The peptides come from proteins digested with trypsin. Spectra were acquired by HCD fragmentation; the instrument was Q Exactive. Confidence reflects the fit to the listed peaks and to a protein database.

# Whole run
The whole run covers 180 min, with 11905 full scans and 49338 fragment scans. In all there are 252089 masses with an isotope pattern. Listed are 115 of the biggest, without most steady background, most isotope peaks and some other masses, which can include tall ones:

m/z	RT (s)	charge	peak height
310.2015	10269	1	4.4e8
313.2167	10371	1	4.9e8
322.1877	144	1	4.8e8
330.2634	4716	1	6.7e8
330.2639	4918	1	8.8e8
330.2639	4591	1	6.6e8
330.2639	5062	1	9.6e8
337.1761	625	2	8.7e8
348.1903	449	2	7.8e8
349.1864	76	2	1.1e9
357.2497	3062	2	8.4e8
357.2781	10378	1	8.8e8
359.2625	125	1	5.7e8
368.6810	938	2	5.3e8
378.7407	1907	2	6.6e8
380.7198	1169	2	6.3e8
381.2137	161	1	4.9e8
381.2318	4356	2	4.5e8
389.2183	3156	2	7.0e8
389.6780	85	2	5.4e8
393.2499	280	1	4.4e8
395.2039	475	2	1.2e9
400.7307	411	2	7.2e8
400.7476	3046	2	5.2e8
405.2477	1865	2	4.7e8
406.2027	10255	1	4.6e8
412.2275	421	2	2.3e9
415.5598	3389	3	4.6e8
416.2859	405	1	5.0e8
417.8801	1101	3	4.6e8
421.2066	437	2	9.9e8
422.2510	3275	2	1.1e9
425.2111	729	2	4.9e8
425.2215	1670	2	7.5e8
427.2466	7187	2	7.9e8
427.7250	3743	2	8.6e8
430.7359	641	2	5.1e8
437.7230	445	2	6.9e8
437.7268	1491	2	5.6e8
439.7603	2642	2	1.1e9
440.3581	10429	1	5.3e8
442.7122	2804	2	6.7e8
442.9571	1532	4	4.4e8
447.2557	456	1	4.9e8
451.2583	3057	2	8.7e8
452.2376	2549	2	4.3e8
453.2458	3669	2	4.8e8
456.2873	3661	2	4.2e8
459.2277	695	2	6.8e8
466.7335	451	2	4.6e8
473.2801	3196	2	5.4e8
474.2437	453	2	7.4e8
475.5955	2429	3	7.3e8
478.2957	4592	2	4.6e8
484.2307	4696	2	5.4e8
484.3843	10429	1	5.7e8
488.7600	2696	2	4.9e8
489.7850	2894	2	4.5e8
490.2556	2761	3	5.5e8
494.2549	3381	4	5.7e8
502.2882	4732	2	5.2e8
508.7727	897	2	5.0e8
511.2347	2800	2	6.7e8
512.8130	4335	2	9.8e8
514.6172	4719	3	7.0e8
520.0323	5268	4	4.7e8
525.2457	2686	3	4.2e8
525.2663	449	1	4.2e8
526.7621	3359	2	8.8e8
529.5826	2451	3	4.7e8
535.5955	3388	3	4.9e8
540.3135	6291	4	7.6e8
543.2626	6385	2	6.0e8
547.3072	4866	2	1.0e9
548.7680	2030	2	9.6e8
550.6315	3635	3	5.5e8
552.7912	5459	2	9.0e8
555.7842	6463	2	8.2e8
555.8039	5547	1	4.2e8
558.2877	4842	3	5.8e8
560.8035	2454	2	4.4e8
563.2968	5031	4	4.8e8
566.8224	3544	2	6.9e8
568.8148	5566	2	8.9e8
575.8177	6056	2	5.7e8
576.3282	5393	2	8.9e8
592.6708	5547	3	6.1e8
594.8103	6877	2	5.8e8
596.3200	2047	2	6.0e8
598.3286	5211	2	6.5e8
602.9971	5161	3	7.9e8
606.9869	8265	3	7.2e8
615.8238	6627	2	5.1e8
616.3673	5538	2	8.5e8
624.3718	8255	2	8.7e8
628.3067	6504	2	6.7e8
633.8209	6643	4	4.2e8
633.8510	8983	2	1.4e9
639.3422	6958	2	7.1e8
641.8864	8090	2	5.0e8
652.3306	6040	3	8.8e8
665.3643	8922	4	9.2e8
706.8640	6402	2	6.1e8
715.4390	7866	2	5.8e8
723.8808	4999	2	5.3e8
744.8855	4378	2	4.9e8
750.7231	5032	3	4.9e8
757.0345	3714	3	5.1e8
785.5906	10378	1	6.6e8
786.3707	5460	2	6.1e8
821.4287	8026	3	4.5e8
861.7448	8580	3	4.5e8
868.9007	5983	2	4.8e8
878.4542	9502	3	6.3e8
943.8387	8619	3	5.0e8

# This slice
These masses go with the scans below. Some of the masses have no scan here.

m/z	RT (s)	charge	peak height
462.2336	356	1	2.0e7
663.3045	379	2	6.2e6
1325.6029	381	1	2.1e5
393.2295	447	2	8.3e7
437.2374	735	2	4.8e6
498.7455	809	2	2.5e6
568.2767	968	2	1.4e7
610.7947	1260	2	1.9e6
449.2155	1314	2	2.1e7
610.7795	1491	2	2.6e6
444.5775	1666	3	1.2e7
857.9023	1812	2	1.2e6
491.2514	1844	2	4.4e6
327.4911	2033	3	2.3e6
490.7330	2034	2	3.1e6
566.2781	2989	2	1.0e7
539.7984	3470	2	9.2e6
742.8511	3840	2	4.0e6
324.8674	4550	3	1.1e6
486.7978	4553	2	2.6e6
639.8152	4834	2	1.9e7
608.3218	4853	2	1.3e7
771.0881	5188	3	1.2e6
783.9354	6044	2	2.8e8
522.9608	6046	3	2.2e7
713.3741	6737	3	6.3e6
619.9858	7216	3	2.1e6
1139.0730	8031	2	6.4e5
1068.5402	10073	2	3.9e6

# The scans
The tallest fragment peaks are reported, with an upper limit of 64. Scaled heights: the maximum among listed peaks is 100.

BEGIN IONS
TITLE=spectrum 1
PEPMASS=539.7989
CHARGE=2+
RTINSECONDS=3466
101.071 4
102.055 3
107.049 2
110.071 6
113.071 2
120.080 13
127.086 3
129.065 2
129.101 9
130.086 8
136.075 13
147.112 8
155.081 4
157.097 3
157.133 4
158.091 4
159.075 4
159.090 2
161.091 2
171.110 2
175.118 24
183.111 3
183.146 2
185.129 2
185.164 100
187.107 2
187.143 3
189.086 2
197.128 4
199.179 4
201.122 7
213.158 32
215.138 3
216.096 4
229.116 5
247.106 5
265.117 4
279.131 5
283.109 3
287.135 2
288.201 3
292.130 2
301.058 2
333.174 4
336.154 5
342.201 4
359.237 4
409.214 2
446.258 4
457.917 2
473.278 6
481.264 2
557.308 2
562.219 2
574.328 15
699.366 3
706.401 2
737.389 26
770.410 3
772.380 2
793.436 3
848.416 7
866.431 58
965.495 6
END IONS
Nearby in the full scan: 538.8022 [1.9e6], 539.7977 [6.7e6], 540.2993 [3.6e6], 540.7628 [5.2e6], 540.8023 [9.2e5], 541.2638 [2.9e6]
Candidate: LVEYTNALR
Conf.: 99%
Competing matches: -
Fragment ions:
| m/z | ion |
|---|---|
| 102.055 | imm(E) |
| 136.075 | imm(Y) |
| 157.133 | AL-CO internal |
| 158.091 | y1-NH3 |
| 175.118 | y1 |
| 185.129 | AL internal |
| 185.164 | a2 |
| 201.122 | VE-CO internal |
| 213.158 | b2 |
| 216.096 | TN internal |
| 229.116 | VE internal |
| 247.106 | YT-H2O internal |
| 265.117 | YT internal |
| 287.135 | TNA internal |
| 288.201 | y2 |
| 342.201 | b3 |
| 359.237 | y3 |
| 473.278 | y4 |
| 574.328 | y5 |
| 737.389 | y6 |
| 848.416 | y7-H2O |
| 866.431 | y7 |
| 965.495 | y8 |

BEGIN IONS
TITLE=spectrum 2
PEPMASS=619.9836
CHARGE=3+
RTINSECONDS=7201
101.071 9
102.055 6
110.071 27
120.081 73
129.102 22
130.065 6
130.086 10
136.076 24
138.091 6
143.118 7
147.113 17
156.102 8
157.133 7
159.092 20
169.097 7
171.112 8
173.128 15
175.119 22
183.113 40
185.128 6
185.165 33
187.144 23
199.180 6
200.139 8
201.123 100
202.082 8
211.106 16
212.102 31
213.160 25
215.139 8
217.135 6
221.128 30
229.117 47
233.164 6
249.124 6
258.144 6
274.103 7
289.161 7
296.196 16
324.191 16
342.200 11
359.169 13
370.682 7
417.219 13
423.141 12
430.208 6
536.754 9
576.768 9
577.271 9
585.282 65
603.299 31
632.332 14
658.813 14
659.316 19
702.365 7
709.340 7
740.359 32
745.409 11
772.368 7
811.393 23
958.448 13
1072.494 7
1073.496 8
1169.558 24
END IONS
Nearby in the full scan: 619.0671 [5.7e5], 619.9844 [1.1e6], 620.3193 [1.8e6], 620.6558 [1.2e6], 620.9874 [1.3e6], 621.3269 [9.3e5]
Candidate: EVIVTFPNFAHWQNR
Conf.: 99%
Competing matches: -
Fragment ions:
| m/z | ion |
|---|---|
| 101.071 | imm(Q) |
| 102.055 | a1 |
| 110.071 | imm(H) |
| 120.081 | imm(F) |
| 159.092 | imm(W) |
| 175.119 | y1 |
| 185.165 | VI-CO internal |
| 201.123 | a2 |
| 211.106 | b2-H2O |
| 212.102 | PN internal |
| 213.160 | VI internal |
| 221.128 | TF-CO internal |
| 229.117 | b2 |
| 249.124 | TF internal |
| 289.161 | y2 |
| 324.191 | b3-H2O |
| 342.200 | b3 |
| 359.169 | FPN internal |
| 370.682 | y5^2+ |
| 417.219 | y3 |
| 430.208 | PNFA internal |
| 536.754 | y8^2+ |
| 576.768 | y9-NH3^2+ |
| 577.271 | y9-NH3^2+ 13C |
| 585.282 | y9^2+ |
| 603.299 | y4 |
| 658.813 | y10^2+ |
| 659.316 | y10^2+ 13C |
| 709.340 | y11^2+ |
| 740.359 | y5 |
| 811.393 | y6 |
| 1072.494 | y8 |
| 1073.496 | y8 13C |
| 1169.558 | y9 |

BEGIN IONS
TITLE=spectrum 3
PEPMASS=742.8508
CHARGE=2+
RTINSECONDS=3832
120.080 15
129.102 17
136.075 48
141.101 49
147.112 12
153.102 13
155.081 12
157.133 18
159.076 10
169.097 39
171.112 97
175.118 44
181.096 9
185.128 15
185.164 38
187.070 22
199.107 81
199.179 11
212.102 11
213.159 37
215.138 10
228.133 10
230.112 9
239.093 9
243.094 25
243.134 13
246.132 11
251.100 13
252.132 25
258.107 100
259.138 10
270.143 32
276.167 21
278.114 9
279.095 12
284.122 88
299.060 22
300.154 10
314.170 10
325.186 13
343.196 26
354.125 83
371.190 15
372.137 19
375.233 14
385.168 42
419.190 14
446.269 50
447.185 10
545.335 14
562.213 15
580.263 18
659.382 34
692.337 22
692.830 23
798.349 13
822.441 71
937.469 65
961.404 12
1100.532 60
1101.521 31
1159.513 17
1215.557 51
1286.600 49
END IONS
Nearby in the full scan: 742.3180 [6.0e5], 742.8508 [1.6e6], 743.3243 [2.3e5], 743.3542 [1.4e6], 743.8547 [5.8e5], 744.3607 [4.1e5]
Candidate: TPADYDYNVAVTR
Conf.: 99%
Competing matches: -
Fragment ions:
| m/z | ion |
|---|---|
| 136.075 | imm(Y) |
| 141.101 | PA-CO internal |
| 159.076 | AD-CO internal |
| 169.097 | PA internal |
| 171.112 | a2 |
| 175.118 | y1 |
| 181.096 | b2-H2O |
| 187.070 | AD internal |
| 199.107 | b2 |
| 251.100 | DY-CO internal |
| 252.132 | b3-H2O |
| 259.138 | y2-NH3 |
| 270.143 | b3 |
| 276.167 | y2 |
| 278.114 | YN internal |
| 279.095 | DY internal |
| 284.122 | PAD internal |
| 375.233 | y3 |
| 385.168 | b4 |
| 446.269 | y4 |
| 447.185 | PADY internal |
| 545.335 | y5 |
| 562.213 | PADYD internal |
| 659.382 | y6 |
| 692.337 | y12^2+ |
| 822.441 | y7 |
| 937.469 | y8 |
| 1100.532 | y9 |
| 1215.557 | y10 |
| 1286.600 | y11 |

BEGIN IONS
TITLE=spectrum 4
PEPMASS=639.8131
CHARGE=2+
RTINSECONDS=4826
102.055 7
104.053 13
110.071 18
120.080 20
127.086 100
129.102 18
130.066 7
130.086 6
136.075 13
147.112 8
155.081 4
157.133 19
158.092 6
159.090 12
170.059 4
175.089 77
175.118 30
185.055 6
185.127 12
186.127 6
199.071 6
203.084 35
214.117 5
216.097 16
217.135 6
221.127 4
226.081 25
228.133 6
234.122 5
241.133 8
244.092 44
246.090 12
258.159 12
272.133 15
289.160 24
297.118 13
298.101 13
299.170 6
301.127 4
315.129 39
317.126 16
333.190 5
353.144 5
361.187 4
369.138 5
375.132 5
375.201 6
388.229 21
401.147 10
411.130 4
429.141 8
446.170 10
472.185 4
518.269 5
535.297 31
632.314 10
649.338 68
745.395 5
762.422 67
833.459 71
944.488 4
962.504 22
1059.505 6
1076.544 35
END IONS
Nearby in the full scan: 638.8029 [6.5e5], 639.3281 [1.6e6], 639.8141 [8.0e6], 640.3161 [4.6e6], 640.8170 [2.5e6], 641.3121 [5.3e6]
Candidate: AMNEALNFVNR
Conf.: 99%
Competing matches: -
Fragment ions:
| m/z | ion |
|---|---|
| 102.055 | imm(E) |
| 104.053 | imm(M) |
| 120.080 | imm(F) |
| 157.133 | AL-CO internal |
| 158.092 | y1-NH3 |
| 175.089 | a2 |
| 175.118 | y1 |
| 185.127 | AL internal |
| 203.084 | b2 |
| 214.117 | VN internal |
| 216.097 | NE-CO internal |
| 226.081 | NE-H2O internal |
| 228.133 | LN internal |
| 244.092 | NE internal |
| 246.090 | MN internal |
| 272.133 | y2-NH3 |
| 289.160 | y2 |
| 297.118 | NEA-H2O internal |
| 299.170 | ALN internal |
| 315.129 | NEA internal |
| 317.126 | b3 |
| 361.187 | NFV internal |
| 375.132 | MNE internal |
| 375.201 | LNF internal |
| 388.229 | y3 |
| 429.141 | b4-NH3 |
| 446.170 | b4 |
| 518.269 | y4-NH3 |
| 535.297 | y4 |
| 632.314 | y5-NH3 |
| 649.338 | y5 |
| 745.395 | y6-NH3 |
| 762.422 | y6 |
| 833.459 | y7 |
| 944.488 | y8-H2O |
| 962.504 | y8 |
| 1076.544 | y9 |

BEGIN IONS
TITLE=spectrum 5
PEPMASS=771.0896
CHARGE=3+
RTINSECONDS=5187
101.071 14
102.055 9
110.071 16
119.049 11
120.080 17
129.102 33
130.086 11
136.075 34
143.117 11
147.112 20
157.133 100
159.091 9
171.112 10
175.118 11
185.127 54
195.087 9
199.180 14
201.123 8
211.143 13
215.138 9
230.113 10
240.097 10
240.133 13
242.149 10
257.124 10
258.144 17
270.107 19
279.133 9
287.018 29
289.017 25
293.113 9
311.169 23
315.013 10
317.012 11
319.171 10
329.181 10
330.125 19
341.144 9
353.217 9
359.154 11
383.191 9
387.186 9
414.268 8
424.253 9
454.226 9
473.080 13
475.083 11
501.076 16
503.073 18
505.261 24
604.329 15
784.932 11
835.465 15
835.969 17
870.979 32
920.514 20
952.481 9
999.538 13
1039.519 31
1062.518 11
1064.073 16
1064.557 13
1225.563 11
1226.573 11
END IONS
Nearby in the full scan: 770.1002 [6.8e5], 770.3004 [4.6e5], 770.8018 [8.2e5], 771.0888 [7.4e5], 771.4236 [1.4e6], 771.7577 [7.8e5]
Candidate: AIESAVATGRPATIQQIVTQEK
Conf.: 90%
Competing matches: -
Fragment ions:
| m/z | ion |
|---|---|
| 101.071 | imm(Q) |
| 102.055 | imm(E) |
| 129.102 | y1-H2O |
| 130.086 | y1-NH3 |
| 147.112 | y1 |
| 157.133 | a2 |
| 185.127 | b2 |
| 230.113 | ATG internal |
| 242.149 | AVA internal |
| 258.144 | y2-H2O |
| 311.169 | VTQ-H2O internal |
| 329.181 | VTQ internal |
| 341.144 | TQE-H2O internal |
| 359.154 | TQE internal |
| 383.191 | b4-H2O |
| 387.186 | y3-NH3 |
| 454.226 | b5-H2O |
| 505.261 | y4 |
| 604.329 | y5 |
| 784.932 | y14^2+ |
| 835.465 | y15^2+ |
| 835.969 | y15^2+ 13C |
| 870.979 | y16^2+ |
| 920.514 | y17^2+ |
| 999.538 | y19^2+ |
| 1064.073 | y20^2+ |

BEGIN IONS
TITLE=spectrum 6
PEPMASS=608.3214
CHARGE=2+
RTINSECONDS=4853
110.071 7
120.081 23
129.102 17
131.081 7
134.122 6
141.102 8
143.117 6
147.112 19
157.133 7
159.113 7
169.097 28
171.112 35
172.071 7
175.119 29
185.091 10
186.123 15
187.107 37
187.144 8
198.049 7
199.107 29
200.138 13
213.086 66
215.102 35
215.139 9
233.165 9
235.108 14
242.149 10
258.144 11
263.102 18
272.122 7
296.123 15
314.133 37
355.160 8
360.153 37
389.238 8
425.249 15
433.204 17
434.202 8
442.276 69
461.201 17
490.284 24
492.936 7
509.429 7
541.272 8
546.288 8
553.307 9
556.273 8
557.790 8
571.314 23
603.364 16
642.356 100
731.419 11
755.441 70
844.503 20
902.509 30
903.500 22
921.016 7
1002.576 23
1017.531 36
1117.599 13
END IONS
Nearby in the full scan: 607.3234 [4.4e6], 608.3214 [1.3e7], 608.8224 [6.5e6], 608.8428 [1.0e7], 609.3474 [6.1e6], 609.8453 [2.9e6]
Candidate: TPDFLAEPVAR
Conf.: 99%
Competing matches: -
Fragment ions:
| m/z | ion |
|---|---|
| 120.081 | imm(F) |
| 171.112 | a2 |
| 175.119 | y1 |
| 185.091 | PD-CO internal |
| 199.107 | b2 |
| 213.086 | PD internal |
| 235.108 | DF-CO internal |
| 263.102 | DF internal |
| 296.123 | b3-H2O |
| 314.133 | b3 |
| 360.153 | PDF internal |
| 425.249 | y4-NH3 |
| 433.204 | a4 |
| 442.276 | y4 |
| 461.201 | b4 |
| 553.307 | y5-H2O |
| 556.273 | b5-H2O |
| 557.790 | y10^2+ |
| 571.314 | y5 |
| 642.356 | y6 |
| 755.441 | y7 |
| 902.509 | y8 |
| 1017.531 | y9 |

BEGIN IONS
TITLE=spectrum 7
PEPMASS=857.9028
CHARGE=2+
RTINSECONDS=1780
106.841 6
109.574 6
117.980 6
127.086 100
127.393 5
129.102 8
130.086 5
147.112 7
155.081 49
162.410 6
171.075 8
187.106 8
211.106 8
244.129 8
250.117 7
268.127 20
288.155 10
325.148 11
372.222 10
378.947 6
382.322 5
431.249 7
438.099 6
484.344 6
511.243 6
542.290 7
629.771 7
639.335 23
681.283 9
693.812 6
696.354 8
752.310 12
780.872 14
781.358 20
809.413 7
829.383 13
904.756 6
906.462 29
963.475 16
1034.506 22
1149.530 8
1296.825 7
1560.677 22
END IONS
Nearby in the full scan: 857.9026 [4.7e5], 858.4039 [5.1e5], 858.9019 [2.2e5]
Candidate: unidentified

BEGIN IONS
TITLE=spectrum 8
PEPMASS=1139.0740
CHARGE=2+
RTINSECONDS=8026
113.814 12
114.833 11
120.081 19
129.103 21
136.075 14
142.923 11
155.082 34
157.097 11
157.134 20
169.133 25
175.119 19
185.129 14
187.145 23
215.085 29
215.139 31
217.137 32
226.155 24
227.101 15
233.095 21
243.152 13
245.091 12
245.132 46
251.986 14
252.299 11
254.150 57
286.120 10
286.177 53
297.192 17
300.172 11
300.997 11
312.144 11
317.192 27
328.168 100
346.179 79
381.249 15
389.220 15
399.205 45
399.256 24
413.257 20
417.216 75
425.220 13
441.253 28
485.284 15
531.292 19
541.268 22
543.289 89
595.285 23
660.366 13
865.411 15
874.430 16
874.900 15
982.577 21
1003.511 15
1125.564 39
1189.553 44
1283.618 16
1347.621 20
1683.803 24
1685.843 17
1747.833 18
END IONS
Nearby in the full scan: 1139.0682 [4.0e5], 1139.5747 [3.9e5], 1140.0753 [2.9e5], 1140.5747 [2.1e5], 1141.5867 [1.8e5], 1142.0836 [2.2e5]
Candidate: IMTIAPGVFGTPMM[Oxidation]ASLPEAAR
Conf.: 45%
Competing matches: IMTIAPGVFGTPM[Oxidation]MASLPEAAR (confidence 40%)
Positional isomers that this scan does not fully resolve.
Fragment ions (top candidate):
| m/z | ion |
|---|---|
| 120.081 | imm(F) |
| 175.119 | y1 |
| 217.137 | a2 |
| 245.132 | b2 |
| 254.150 | PGV internal |
| 286.177 | TIA internal |
| 300.172 | y3-NH3 |
| 317.192 | y3 |
| 328.168 | b3-H2O |
| 346.179 | b3 |
| 417.216 | MTIA internal |
| 441.253 | b4-H2O |
| 543.289 | y5 |
| 595.285 | y11^2+ |
| 865.411 | y17-H2O^2+ |
| 874.430 | y17^2+ |
| 1125.564 | y11-CH4SO |
| 1189.553 | y11 |
| 1347.621 | y13 |
| 1747.833 | y17 |

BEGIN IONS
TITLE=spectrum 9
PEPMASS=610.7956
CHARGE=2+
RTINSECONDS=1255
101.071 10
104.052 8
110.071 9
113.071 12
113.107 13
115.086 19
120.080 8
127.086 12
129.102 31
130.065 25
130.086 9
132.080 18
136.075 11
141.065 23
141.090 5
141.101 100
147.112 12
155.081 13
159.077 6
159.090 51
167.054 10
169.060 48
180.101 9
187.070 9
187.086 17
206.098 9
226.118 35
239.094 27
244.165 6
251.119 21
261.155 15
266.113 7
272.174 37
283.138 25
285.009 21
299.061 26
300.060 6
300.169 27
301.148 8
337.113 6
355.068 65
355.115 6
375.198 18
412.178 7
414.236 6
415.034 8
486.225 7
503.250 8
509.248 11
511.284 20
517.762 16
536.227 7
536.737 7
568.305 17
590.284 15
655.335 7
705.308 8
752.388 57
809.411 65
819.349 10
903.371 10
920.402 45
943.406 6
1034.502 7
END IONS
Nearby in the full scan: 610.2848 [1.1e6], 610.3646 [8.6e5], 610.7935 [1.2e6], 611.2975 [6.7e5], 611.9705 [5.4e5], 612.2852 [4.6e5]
Candidate: IWTNDSQNGGK isolated at M+1
Conf.: 90%
Competing matches: -
Fragment ions:
| m/z | ion |
|---|---|
| 101.071 | imm(Q) |
| 129.102 | y1-H2O |
| 130.086 | y1-NH3 |
| 147.112 | y1 |
| 159.090 | imm(W) |
| 261.155 | y3 |
| 272.174 | a2 |
| 300.169 | b2 |
| 375.198 | y4 |
| 486.225 | y5-NH3 |
| 503.250 | y5 |
| 590.284 | y6 |
| 705.308 | y7 |
| 819.349 | y8 |
| 903.371 | y9-NH3 |
| 920.402 | y9 |

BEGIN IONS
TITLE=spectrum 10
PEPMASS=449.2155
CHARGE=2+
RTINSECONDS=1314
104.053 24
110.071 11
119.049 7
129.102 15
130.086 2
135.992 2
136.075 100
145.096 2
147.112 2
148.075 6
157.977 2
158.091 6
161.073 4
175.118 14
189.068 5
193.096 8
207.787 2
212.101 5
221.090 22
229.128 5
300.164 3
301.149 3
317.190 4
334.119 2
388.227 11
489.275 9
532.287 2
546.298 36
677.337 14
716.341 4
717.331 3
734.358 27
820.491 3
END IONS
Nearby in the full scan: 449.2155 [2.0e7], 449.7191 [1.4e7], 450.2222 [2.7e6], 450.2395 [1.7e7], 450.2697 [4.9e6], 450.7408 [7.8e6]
Candidate: YGMGTAAAR
Conf.: 99%
Competing matches: -
Fragment ions:
| m/z | ion |
|---|---|
| 104.053 | imm(M) |
| 136.075 | imm(Y) |
| 158.091 | y1-NH3 |
| 161.073 | GM-CO internal |
| 175.118 | y1 |
| 189.068 | GM internal |
| 193.096 | a2 |
| 221.090 | b2 |
| 229.128 | y2-NH3 |
| 300.164 | y3-NH3 |
| 301.149 | GTAA internal |
| 317.190 | y3 |
| 334.119 | b3-H2O |
| 388.227 | y4 |
| 489.275 | y5 |
| 546.298 | y6 |
| 677.337 | y7 |
| 716.341 | y8-H2O |
| 717.331 | y8-NH3 |
| 734.358 | y8 |

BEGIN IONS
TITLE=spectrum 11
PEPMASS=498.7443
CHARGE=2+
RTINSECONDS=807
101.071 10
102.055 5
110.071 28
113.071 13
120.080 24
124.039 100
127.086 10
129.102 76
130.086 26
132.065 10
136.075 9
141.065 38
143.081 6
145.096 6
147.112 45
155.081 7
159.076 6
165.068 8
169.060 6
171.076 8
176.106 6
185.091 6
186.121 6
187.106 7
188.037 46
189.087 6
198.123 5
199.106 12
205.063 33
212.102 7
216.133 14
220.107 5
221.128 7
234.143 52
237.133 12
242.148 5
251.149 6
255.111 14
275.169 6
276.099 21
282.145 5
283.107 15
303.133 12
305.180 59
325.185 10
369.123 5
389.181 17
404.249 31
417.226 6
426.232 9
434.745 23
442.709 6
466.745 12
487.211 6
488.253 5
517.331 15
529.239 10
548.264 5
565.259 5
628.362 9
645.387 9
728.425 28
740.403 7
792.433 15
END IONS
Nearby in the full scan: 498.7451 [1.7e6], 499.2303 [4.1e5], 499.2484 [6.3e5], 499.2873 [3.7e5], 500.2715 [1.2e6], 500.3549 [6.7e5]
Candidate: GM[Oxidation]M[Oxidation]QIVASK
Conf.: 99%
Competing matches: -
Fragment ions:
| m/z | ion |
|---|---|
| 101.071 | imm(Q) |
| 129.102 | y1-H2O |
| 130.086 | y1-NH3 |
| 141.065 | b2-CH4SO |
| 147.112 | y1 |
| 205.063 | b2 |
| 216.133 | y2-H2O |
| 234.143 | y2 |
| 305.180 | y3 |
| 389.181 | M[Oxidation]QI internal |
| 404.249 | y4 |
| 466.745 | parent-CH4SO^2+ |
| 488.253 | M[Oxidation]QIV internal |
| 517.331 | y5 |
| 529.239 | b5-CH4SO |
| 628.362 | y6-NH3 |
| 645.387 | y6 |
| 728.425 | y7-CH4SO |

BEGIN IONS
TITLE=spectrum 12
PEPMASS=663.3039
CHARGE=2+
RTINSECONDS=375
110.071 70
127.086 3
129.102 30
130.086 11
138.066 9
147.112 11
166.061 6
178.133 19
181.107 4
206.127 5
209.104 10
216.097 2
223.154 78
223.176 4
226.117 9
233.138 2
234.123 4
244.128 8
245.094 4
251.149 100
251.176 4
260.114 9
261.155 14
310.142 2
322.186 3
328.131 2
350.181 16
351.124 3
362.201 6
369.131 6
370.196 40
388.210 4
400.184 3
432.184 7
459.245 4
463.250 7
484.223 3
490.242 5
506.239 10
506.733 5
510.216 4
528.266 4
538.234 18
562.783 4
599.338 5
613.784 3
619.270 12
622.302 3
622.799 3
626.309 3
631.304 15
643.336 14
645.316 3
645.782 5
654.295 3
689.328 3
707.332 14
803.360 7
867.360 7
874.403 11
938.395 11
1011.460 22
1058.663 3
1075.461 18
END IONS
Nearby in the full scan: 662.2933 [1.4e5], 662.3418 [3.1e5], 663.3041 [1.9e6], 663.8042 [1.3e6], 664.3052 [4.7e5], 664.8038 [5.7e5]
Candidate: HLHAC[Carbamidomethyl]PM[Oxidation]TTNK
Conf.: 99%
Competing matches: -
Fragment ions:
| m/z | ion |
|---|---|
| 110.071 | imm(H) |
| 129.102 | y1-H2O |
| 130.086 | y1-NH3 |
| 147.112 | y1 |
| 181.107 | HA-CO internal |
| 209.104 | HA internal |
| 216.097 | TN internal |
| 223.154 | a2 |
| 233.138 | b2-H2O |
| 244.128 | y2-NH3 |
| 245.094 | PM[Oxidation] internal |
| 251.149 | b2 |
| 261.155 | y2 |
| 310.142 | b5^2+ |
| 322.186 | LHA internal |
| 362.201 | y3 |
| 369.131 | HAC[Carbamidomethyl] internal |
| 370.196 | b3-H2O |
| 388.210 | b3 |
| 432.184 | b7^2+ |
| 459.245 | b4 |
| 463.250 | y4 |
| 538.234 | y9^2+ |
| 619.270 | b5 |
| 631.304 | parent-CH4SO^2+ |
| 643.336 | y6-CH4SO |
| 654.295 | parent-H2O^2+ |
| 689.328 | y6-H2O |
| 707.332 | y6 |
| 867.360 | y7 |
| 874.403 | y8-CH4SO |
| 938.395 | y8 |
| 1011.460 | y9-CH4SO |
| 1075.461 | y9 |

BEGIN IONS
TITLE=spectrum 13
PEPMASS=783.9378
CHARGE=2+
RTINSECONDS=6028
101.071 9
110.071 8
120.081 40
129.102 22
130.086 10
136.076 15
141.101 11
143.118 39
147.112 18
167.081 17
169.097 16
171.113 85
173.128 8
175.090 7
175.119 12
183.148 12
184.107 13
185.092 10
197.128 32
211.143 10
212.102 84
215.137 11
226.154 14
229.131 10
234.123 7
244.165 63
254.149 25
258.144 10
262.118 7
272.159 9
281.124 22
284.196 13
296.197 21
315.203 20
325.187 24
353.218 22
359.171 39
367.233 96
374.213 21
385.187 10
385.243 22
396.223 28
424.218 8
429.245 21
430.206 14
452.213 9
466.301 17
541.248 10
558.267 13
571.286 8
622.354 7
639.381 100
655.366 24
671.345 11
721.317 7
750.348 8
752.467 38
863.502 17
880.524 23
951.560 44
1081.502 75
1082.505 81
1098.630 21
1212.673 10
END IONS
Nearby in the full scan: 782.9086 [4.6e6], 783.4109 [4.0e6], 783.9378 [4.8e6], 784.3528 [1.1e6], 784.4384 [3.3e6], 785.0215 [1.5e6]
Candidate: LGSPNFAQLPINAPK
Conf.: 99%
Competing matches: -
Fragment ions:
| m/z | ion |
|---|---|
| 101.071 | imm(Q) |
| 120.081 | imm(F) |
| 129.102 | y1-H2O |
| 130.086 | y1-NH3 |
| 143.118 | a2 |
| 147.112 | y1 |
| 171.113 | b2 |
| 226.154 | y2-H2O |
| 244.165 | y2 |
| 258.144 | b3 |
| 315.203 | y3 |
| 325.187 | PIN internal |
| 359.171 | PNF internal |
| 396.223 | PINA internal |
| 429.245 | y4 |
| 430.206 | PNFA internal |
| 452.213 | b5-NH3 |
| 558.267 | PNFAQ internal |
| 622.354 | y6-NH3 |
| 639.381 | y6 |
| 655.366 | y12^2+ |
| 752.467 | y7 |
| 863.502 | y8-NH3 |
| 880.524 | y8 |
| 951.560 | y9 |
| 1098.630 | y10 |
| 1212.673 | y11 |

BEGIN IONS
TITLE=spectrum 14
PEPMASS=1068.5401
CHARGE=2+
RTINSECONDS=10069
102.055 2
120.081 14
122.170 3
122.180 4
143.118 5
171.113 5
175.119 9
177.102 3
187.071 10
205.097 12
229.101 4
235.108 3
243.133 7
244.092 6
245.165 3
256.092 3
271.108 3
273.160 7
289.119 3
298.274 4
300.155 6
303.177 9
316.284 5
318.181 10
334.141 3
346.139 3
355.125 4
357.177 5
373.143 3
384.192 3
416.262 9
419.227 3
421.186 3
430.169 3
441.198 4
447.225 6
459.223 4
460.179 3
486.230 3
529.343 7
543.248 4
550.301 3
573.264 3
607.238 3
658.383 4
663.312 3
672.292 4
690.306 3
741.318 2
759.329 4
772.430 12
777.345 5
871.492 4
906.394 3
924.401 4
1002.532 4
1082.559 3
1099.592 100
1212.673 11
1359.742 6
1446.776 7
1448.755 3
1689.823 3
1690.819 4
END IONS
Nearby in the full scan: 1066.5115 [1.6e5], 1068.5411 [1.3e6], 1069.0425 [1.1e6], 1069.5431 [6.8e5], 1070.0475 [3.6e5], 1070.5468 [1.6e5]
Candidate: FGLEGGESFIPMVNEIIQR
Conf.: 99%
Competing matches: -
Fragment ions:
| m/z | ion |
|---|---|
| 102.055 | imm(E) |
| 120.081 | imm(F) |
| 143.118 | GL-CO internal |
| 171.113 | GL internal |
| 175.119 | y1 |
| 177.102 | a2 |
| 187.071 | EG internal |
| 205.097 | b2 |
| 229.101 | PM internal |
| 235.108 | SF internal |
| 243.133 | LE internal |
| 244.092 | NE internal |
| 300.155 | GLE internal |
| 303.177 | y2 |
| 318.181 | b3 |
| 357.177 | NEI internal |
| 416.262 | y3 |
| 419.227 | a4 |
| 447.225 | b4 |
| 486.230 | b5-H2O |
| 529.343 | y4 |
| 543.248 | b6-H2O |
| 550.301 | y9^2+ |
| 658.383 | y5 |
| 672.292 | b7-H2O |
| 690.306 | b7 |
| 759.329 | b8-H2O |
| 772.430 | y6 |
| 777.345 | b8 |
| 871.492 | y7 |
| 906.394 | b9-H2O |
| 924.401 | b9 |
| 1002.532 | y8 |
| 1082.559 | y9-NH3 |
| 1099.592 | y9 |
| 1212.673 | y10 |
| 1359.742 | y11 |
| 1446.776 | y12 |

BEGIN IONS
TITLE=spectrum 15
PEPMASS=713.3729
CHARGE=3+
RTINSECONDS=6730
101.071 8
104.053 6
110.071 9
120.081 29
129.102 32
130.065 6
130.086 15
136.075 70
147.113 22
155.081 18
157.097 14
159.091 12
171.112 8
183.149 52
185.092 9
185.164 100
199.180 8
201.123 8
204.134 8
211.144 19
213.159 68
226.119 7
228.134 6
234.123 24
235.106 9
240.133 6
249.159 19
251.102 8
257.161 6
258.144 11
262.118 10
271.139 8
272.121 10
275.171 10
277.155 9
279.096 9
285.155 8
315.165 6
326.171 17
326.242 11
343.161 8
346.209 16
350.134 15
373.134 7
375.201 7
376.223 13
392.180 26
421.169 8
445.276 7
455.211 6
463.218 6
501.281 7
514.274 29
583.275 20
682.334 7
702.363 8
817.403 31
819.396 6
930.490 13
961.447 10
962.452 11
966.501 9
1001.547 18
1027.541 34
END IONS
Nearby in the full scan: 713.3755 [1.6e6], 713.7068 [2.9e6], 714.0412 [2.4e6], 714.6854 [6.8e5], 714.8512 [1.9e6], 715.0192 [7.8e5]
Candidate: LVYLDYAATTPIDEQVAQK
Conf.: 99%
Competing matches: -
Fragment ions:
| m/z | ion |
|---|---|
| 101.071 | imm(Q) |
| 129.102 | y1-H2O |
| 130.086 | y1-NH3 |
| 136.075 | imm(Y) |
| 147.113 | y1 |
| 171.112 | VA internal |
| 183.149 | PI-CO internal |
| 185.164 | a2 |
| 211.144 | PI internal |
| 213.159 | b2 |
| 228.134 | QV internal |
| 235.106 | YA internal |
| 249.159 | YL-CO internal |
| 251.102 | DY-CO internal |
| 257.161 | y2-H2O |
| 258.144 | y2-NH3 |
| 275.171 | y2 |
| 277.155 | YL internal |
| 279.096 | DY internal |
| 326.171 | PID internal |
| 346.209 | y3 |
| 350.134 | DYA internal |
| 373.134 | DEQ internal |
| 376.223 | b3 |
| 392.180 | YLD internal |
| 421.169 | DYAA internal |
| 445.276 | y4 |
| 455.211 | PIDE internal |
| 463.218 | LDYA internal |
| 514.274 | y9^2+ |
| 583.275 | PIDEQ internal |
| 817.403 | y7 |
| 930.490 | y8 |
| 1027.541 | y9 |

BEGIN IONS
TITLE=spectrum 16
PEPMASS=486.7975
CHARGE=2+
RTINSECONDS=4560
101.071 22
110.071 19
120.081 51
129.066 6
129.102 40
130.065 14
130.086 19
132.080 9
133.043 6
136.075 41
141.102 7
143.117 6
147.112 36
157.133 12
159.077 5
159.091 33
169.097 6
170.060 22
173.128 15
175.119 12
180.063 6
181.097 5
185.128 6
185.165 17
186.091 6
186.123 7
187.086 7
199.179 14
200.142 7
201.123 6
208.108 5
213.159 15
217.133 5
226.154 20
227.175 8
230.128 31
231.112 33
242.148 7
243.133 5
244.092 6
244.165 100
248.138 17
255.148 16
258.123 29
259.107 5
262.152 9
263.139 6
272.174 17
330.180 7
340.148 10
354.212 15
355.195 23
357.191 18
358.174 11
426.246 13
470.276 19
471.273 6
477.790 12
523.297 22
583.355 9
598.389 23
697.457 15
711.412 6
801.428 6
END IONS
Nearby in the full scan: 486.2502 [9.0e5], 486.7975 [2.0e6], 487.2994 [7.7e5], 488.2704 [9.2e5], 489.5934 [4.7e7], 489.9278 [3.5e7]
Candidate: QFVLLQPK
Conf.: 85%
Competing matches: -
Fragment ions:
| m/z | ion |
|---|---|
| 101.071 | a1 |
| 120.081 | imm(F) |
| 129.102 | y1-H2O |
| 130.086 | y1-NH3 |
| 147.112 | y1 |
| 185.165 | VL-CO internal |
| 199.179 | LL-CO internal |
| 213.159 | VL internal |
| 226.154 | y2-H2O |
| 227.175 | LL internal |
| 242.148 | LQ internal |
| 244.165 | y2 |
| 248.138 | a2 |
| 258.123 | b2-H2O |
| 259.107 | b2-NH3 |
| 354.212 | y3-H2O |
| 355.195 | y3-NH3 |
| 357.191 | b3-H2O |
| 358.174 | b3-NH3 |
| 470.276 | b4-H2O |
| 477.790 | parent-H2O^2+ |
| 583.355 | b5-H2O |
| 598.389 | y5 |
| 697.457 | y6 |
| 711.412 | b6-H2O |

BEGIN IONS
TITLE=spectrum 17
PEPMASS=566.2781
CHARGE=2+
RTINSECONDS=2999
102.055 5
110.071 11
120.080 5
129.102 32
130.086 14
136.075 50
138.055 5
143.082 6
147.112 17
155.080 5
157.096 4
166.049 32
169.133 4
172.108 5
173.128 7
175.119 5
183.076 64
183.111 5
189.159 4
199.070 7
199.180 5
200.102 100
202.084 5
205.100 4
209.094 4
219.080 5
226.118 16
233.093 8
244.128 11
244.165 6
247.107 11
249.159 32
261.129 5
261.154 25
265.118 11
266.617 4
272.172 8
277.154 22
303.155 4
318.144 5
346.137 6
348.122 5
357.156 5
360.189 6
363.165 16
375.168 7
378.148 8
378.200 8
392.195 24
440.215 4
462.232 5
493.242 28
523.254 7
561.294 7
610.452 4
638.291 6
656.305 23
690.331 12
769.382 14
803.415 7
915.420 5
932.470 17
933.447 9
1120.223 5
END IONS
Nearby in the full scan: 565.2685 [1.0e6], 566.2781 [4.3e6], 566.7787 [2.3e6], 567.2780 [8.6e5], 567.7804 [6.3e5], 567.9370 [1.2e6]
Candidate: AQYIYTMNK
Conf.: 99%
Competing matches: -
Fragment ions:
| m/z | ion |
|---|---|
| 129.102 | y1-H2O |
| 130.086 | y1-NH3 |
| 136.075 | imm(Y) |
| 147.112 | y1 |
| 172.108 | a2 |
| 183.076 | b2-NH3 |
| 200.102 | b2 |
| 205.100 | TM-CO internal |
| 233.093 | TM internal |
| 244.128 | y2-NH3 |
| 247.107 | YT-H2O internal |
| 249.159 | YI-CO internal |
| 261.154 | y2 |
| 265.118 | YT internal |
| 277.154 | YI internal |
| 346.137 | b3-NH3 |
| 360.189 | IYT-H2O internal |
| 363.165 | b3 |
| 375.168 | y3-NH3 |
| 378.200 | IYT internal |
| 392.195 | y3 |
| 440.215 | YIY internal |
| 493.242 | y4 |
| 638.291 | y5-H2O |
| 656.305 | y5 |
| 769.382 | y6 |
| 915.420 | y7-NH3 |

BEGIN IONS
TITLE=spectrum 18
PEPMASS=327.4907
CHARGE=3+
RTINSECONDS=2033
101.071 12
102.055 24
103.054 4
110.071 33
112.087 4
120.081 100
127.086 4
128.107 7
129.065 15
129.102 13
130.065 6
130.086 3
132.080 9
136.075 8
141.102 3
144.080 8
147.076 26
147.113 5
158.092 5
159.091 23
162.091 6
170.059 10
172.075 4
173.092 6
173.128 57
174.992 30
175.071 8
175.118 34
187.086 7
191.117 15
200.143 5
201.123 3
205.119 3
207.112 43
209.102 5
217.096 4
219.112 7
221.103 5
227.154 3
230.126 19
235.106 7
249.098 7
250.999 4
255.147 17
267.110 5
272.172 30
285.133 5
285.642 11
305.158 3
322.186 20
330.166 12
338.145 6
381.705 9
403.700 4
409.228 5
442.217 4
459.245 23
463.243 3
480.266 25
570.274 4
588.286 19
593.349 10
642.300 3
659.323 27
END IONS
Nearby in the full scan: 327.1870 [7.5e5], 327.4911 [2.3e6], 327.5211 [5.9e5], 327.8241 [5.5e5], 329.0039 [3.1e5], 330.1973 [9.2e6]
Candidate: SSFAEHFR
Conf.: 99%
Competing matches: -
Fragment ions:
| m/z | ion |
|---|---|
| 102.055 | imm(E) |
| 110.071 | imm(H) |
| 112.087 | imm(R-NH3) |
| 120.081 | imm(F) |
| 147.076 | a2 |
| 158.092 | y1-NH3 |
| 175.071 | b2 |
| 175.118 | y1 |
| 191.117 | FA-CO internal |
| 207.112 | SF-CO internal |
| 217.096 | SF-H2O internal |
| 219.112 | FA internal |
| 230.126 | y3^2+ |
| 235.106 | SF internal |
| 249.098 | EH-H2O internal |
| 267.110 | EH internal |
| 285.133 | HF internal |
| 285.642 | y4-H2O^2+ |
| 305.158 | y2-NH3 |
| 322.186 | y2 |
| 330.166 | y5^2+ |
| 338.145 | AEH internal |
| 403.700 | y6^2+ |
| 442.217 | y3-NH3 |
| 459.245 | y3 |
| 570.274 | y4-H2O |
| 588.286 | y4 |
| 642.300 | y5-NH3 |
| 659.323 | y5 |

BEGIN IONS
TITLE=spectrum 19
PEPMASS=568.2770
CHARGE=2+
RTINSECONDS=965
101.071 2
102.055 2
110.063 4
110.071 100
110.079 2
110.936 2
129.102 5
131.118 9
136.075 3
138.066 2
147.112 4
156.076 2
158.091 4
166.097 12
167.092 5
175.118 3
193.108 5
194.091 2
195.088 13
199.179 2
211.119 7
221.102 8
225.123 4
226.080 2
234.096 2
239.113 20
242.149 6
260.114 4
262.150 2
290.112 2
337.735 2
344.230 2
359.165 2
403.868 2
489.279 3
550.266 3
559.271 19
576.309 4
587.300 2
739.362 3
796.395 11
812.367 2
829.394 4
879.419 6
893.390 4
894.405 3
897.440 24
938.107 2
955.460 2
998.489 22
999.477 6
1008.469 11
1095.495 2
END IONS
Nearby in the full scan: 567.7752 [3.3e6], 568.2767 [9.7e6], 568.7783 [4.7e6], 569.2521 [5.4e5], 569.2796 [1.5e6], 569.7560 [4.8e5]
Candidate: no reliable match

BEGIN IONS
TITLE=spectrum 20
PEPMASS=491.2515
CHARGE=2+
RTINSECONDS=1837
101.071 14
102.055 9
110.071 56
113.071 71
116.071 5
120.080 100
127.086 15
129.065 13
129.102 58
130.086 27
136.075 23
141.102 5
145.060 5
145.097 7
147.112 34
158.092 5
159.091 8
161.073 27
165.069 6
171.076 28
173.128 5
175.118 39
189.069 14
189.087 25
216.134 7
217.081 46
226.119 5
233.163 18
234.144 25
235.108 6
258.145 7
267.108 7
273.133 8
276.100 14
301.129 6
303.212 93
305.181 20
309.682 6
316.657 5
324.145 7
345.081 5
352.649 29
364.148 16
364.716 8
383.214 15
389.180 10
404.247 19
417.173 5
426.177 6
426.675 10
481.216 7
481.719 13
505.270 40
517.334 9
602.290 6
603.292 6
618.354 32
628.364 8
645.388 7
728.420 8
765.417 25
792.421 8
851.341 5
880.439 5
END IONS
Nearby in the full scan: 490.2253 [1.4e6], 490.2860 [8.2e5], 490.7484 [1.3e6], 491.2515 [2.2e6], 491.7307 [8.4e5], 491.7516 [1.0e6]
Candidate: GMM[Oxidation]QIVASK isolated at M+1
Conf.: 99%
Competing matches: -
Fragment ions:
| m/z | ion |
|---|---|
| 101.071 | imm(Q) |
| 129.102 | y1-H2O |
| 130.086 | y1-NH3 |
| 147.112 | y1 |
| 161.073 | a2 |
| 189.069 | b2 |
| 216.134 | y2-H2O |
| 234.144 | y2 |
| 305.181 | y3 |
| 404.247 | y4 |
| 517.334 | y5 |
| 628.364 | y6-NH3 |
| 645.388 | y6 |
| 792.421 | y7 |

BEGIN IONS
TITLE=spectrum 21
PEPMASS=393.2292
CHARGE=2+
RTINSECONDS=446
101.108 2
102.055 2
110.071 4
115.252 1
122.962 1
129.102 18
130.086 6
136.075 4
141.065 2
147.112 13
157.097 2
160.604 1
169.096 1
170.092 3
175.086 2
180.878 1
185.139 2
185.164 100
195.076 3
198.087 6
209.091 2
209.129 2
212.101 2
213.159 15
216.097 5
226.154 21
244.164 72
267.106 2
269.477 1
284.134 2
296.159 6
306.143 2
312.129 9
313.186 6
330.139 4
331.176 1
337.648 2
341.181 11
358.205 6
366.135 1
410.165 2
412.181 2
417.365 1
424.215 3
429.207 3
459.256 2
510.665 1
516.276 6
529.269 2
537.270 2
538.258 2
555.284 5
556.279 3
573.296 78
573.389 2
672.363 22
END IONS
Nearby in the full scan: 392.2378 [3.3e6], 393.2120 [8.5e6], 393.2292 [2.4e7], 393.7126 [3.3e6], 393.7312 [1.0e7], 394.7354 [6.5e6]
Candidate: IVGGTNPK
Conf.: 99%
Competing matches: -
Fragment ions:
| m/z | ion |
|---|---|
| 101.108 | imm(K) |
| 129.102 | y1-H2O |
| 130.086 | y1-NH3 |
| 147.112 | y1 |
| 157.097 | VG internal |
| 185.164 | a2 |
| 198.087 | TN-H2O internal |
| 212.101 | NP internal |
| 213.159 | b2 |
| 216.097 | TN internal |
| 226.154 | y2-H2O |
| 244.164 | y2 |
| 330.139 | GGTN internal |
| 341.181 | y3-NH3 |
| 358.205 | y3 |
| 459.256 | y4 |
| 516.276 | y5 |
| 555.284 | y6-H2O |
| 573.296 | y6 |
| 672.363 | y7 |

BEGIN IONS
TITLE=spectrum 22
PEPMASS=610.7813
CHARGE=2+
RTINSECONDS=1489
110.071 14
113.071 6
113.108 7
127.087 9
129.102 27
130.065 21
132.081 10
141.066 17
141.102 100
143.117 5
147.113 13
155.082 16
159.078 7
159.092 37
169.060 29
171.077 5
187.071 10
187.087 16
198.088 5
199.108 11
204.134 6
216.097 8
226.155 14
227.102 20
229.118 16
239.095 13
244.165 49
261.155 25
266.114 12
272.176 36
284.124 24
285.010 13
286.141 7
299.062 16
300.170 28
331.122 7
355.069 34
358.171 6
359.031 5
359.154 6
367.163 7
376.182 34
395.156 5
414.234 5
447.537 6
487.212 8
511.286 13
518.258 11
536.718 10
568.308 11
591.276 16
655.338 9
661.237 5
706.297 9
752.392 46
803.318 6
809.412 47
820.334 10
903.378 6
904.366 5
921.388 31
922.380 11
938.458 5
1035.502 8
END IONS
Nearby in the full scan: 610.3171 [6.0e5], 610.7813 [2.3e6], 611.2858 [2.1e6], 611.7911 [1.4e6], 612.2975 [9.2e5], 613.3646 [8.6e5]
Candidate: IWTNDSQN[Deamidated]GGK
Conf.: 99%
Competing matches: -
Fragment ions:
| m/z | ion |
|---|---|
| 129.102 | y1-H2O |
| 147.113 | y1 |
| 159.092 | imm(W) |
| 204.134 | y2 |
| 261.155 | y3 |
| 272.176 | a2 |
| 300.170 | b2 |
| 331.122 | TND internal |
| 358.171 | y4-H2O |
| 359.154 | y4-NH3 |
| 376.182 | y4 |
| 487.212 | y5-NH3 |
| 591.276 | y6 |
| 706.297 | y7 |
| 803.318 | y8-NH3 |
| 820.334 | y8 |
| 903.378 | y9-H2O |
| 904.366 | y9-NH3 |
| 921.388 | y9 |

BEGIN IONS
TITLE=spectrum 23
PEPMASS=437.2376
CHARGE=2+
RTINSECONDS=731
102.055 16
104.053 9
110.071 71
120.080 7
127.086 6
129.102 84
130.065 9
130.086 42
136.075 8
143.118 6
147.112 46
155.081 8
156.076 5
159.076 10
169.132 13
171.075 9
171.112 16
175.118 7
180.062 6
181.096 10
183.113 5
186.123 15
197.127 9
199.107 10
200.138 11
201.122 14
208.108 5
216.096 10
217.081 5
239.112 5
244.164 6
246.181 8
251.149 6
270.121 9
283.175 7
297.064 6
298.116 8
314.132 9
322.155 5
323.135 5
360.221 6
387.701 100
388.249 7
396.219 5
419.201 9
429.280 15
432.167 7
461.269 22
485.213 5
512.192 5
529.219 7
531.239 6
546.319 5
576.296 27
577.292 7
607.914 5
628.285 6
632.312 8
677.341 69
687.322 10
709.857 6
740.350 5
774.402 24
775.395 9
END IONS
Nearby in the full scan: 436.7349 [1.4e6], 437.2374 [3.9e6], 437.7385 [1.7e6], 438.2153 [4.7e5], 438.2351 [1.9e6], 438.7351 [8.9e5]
Candidate: VPTDTNVK
Conf.: 99%
Competing matches: -
Fragment ions:
| m/z | ion |
|---|---|
| 129.102 | y1-H2O |
| 130.086 | y1-NH3 |
| 147.112 | y1 |
| 169.132 | a2 |
| 171.112 | PT-CO internal |
| 181.096 | PT-H2O internal |
| 197.127 | b2 |
| 199.107 | PT internal |
| 216.096 | TN internal |
| 217.081 | TD internal |
| 246.181 | y2 |
| 314.132 | PTD internal |
| 360.221 | y3 |
| 387.701 | y7^2+ |
| 432.167 | TDTN internal |
| 461.269 | y4 |
| 529.219 | PTDTN internal |
| 576.296 | y5 |
| 628.285 | b6 |
| 677.341 | y6 |
| 774.402 | y7 |

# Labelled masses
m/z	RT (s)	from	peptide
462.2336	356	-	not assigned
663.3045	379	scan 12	HLHAC[Carbamidomethyl]PM[Oxidation]TTNK
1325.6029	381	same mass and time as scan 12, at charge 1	HLHAC[Carbamidomethyl]PM[Oxidation]TTNK
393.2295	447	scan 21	IVGGTNPK
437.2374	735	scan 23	VPTDTNVK
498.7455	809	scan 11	GM[Oxidation]M[Oxidation]QIVASK
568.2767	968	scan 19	not assigned
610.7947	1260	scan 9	IWTNDSQNGGK isolated at M+1
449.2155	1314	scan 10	YGMGTAAAR
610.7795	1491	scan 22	IWTNDSQN[Deamidated]GGK
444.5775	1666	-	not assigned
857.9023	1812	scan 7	not assigned
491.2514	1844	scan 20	GMM[Oxidation]QIVASK isolated at M+1
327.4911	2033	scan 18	SSFAEHFR
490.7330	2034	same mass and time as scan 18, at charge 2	SSFAEHFR
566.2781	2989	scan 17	AQYIYTMNK
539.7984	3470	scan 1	LVEYTNALR
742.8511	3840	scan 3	TPADYDYNVAVTR
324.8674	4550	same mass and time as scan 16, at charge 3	QFVLLQPK
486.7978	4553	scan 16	QFVLLQPK
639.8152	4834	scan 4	AMNEALNFVNR
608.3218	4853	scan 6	TPDFLAEPVAR
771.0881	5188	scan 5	AIESAVATGRPATIQQIVTQEK
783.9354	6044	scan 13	LGSPNFAQLPINAPK
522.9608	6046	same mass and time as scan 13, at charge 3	LGSPNFAQLPINAPK
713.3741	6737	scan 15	LVYLDYAATTPIDEQVAQK
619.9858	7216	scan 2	EVIVTFPNFAHWQNR
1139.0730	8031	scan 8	IMTIAPGVFGTPMM[Oxidation]ASLPEAAR (site uncertain)
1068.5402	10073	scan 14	FGLEGGESFIPMVNEIIQR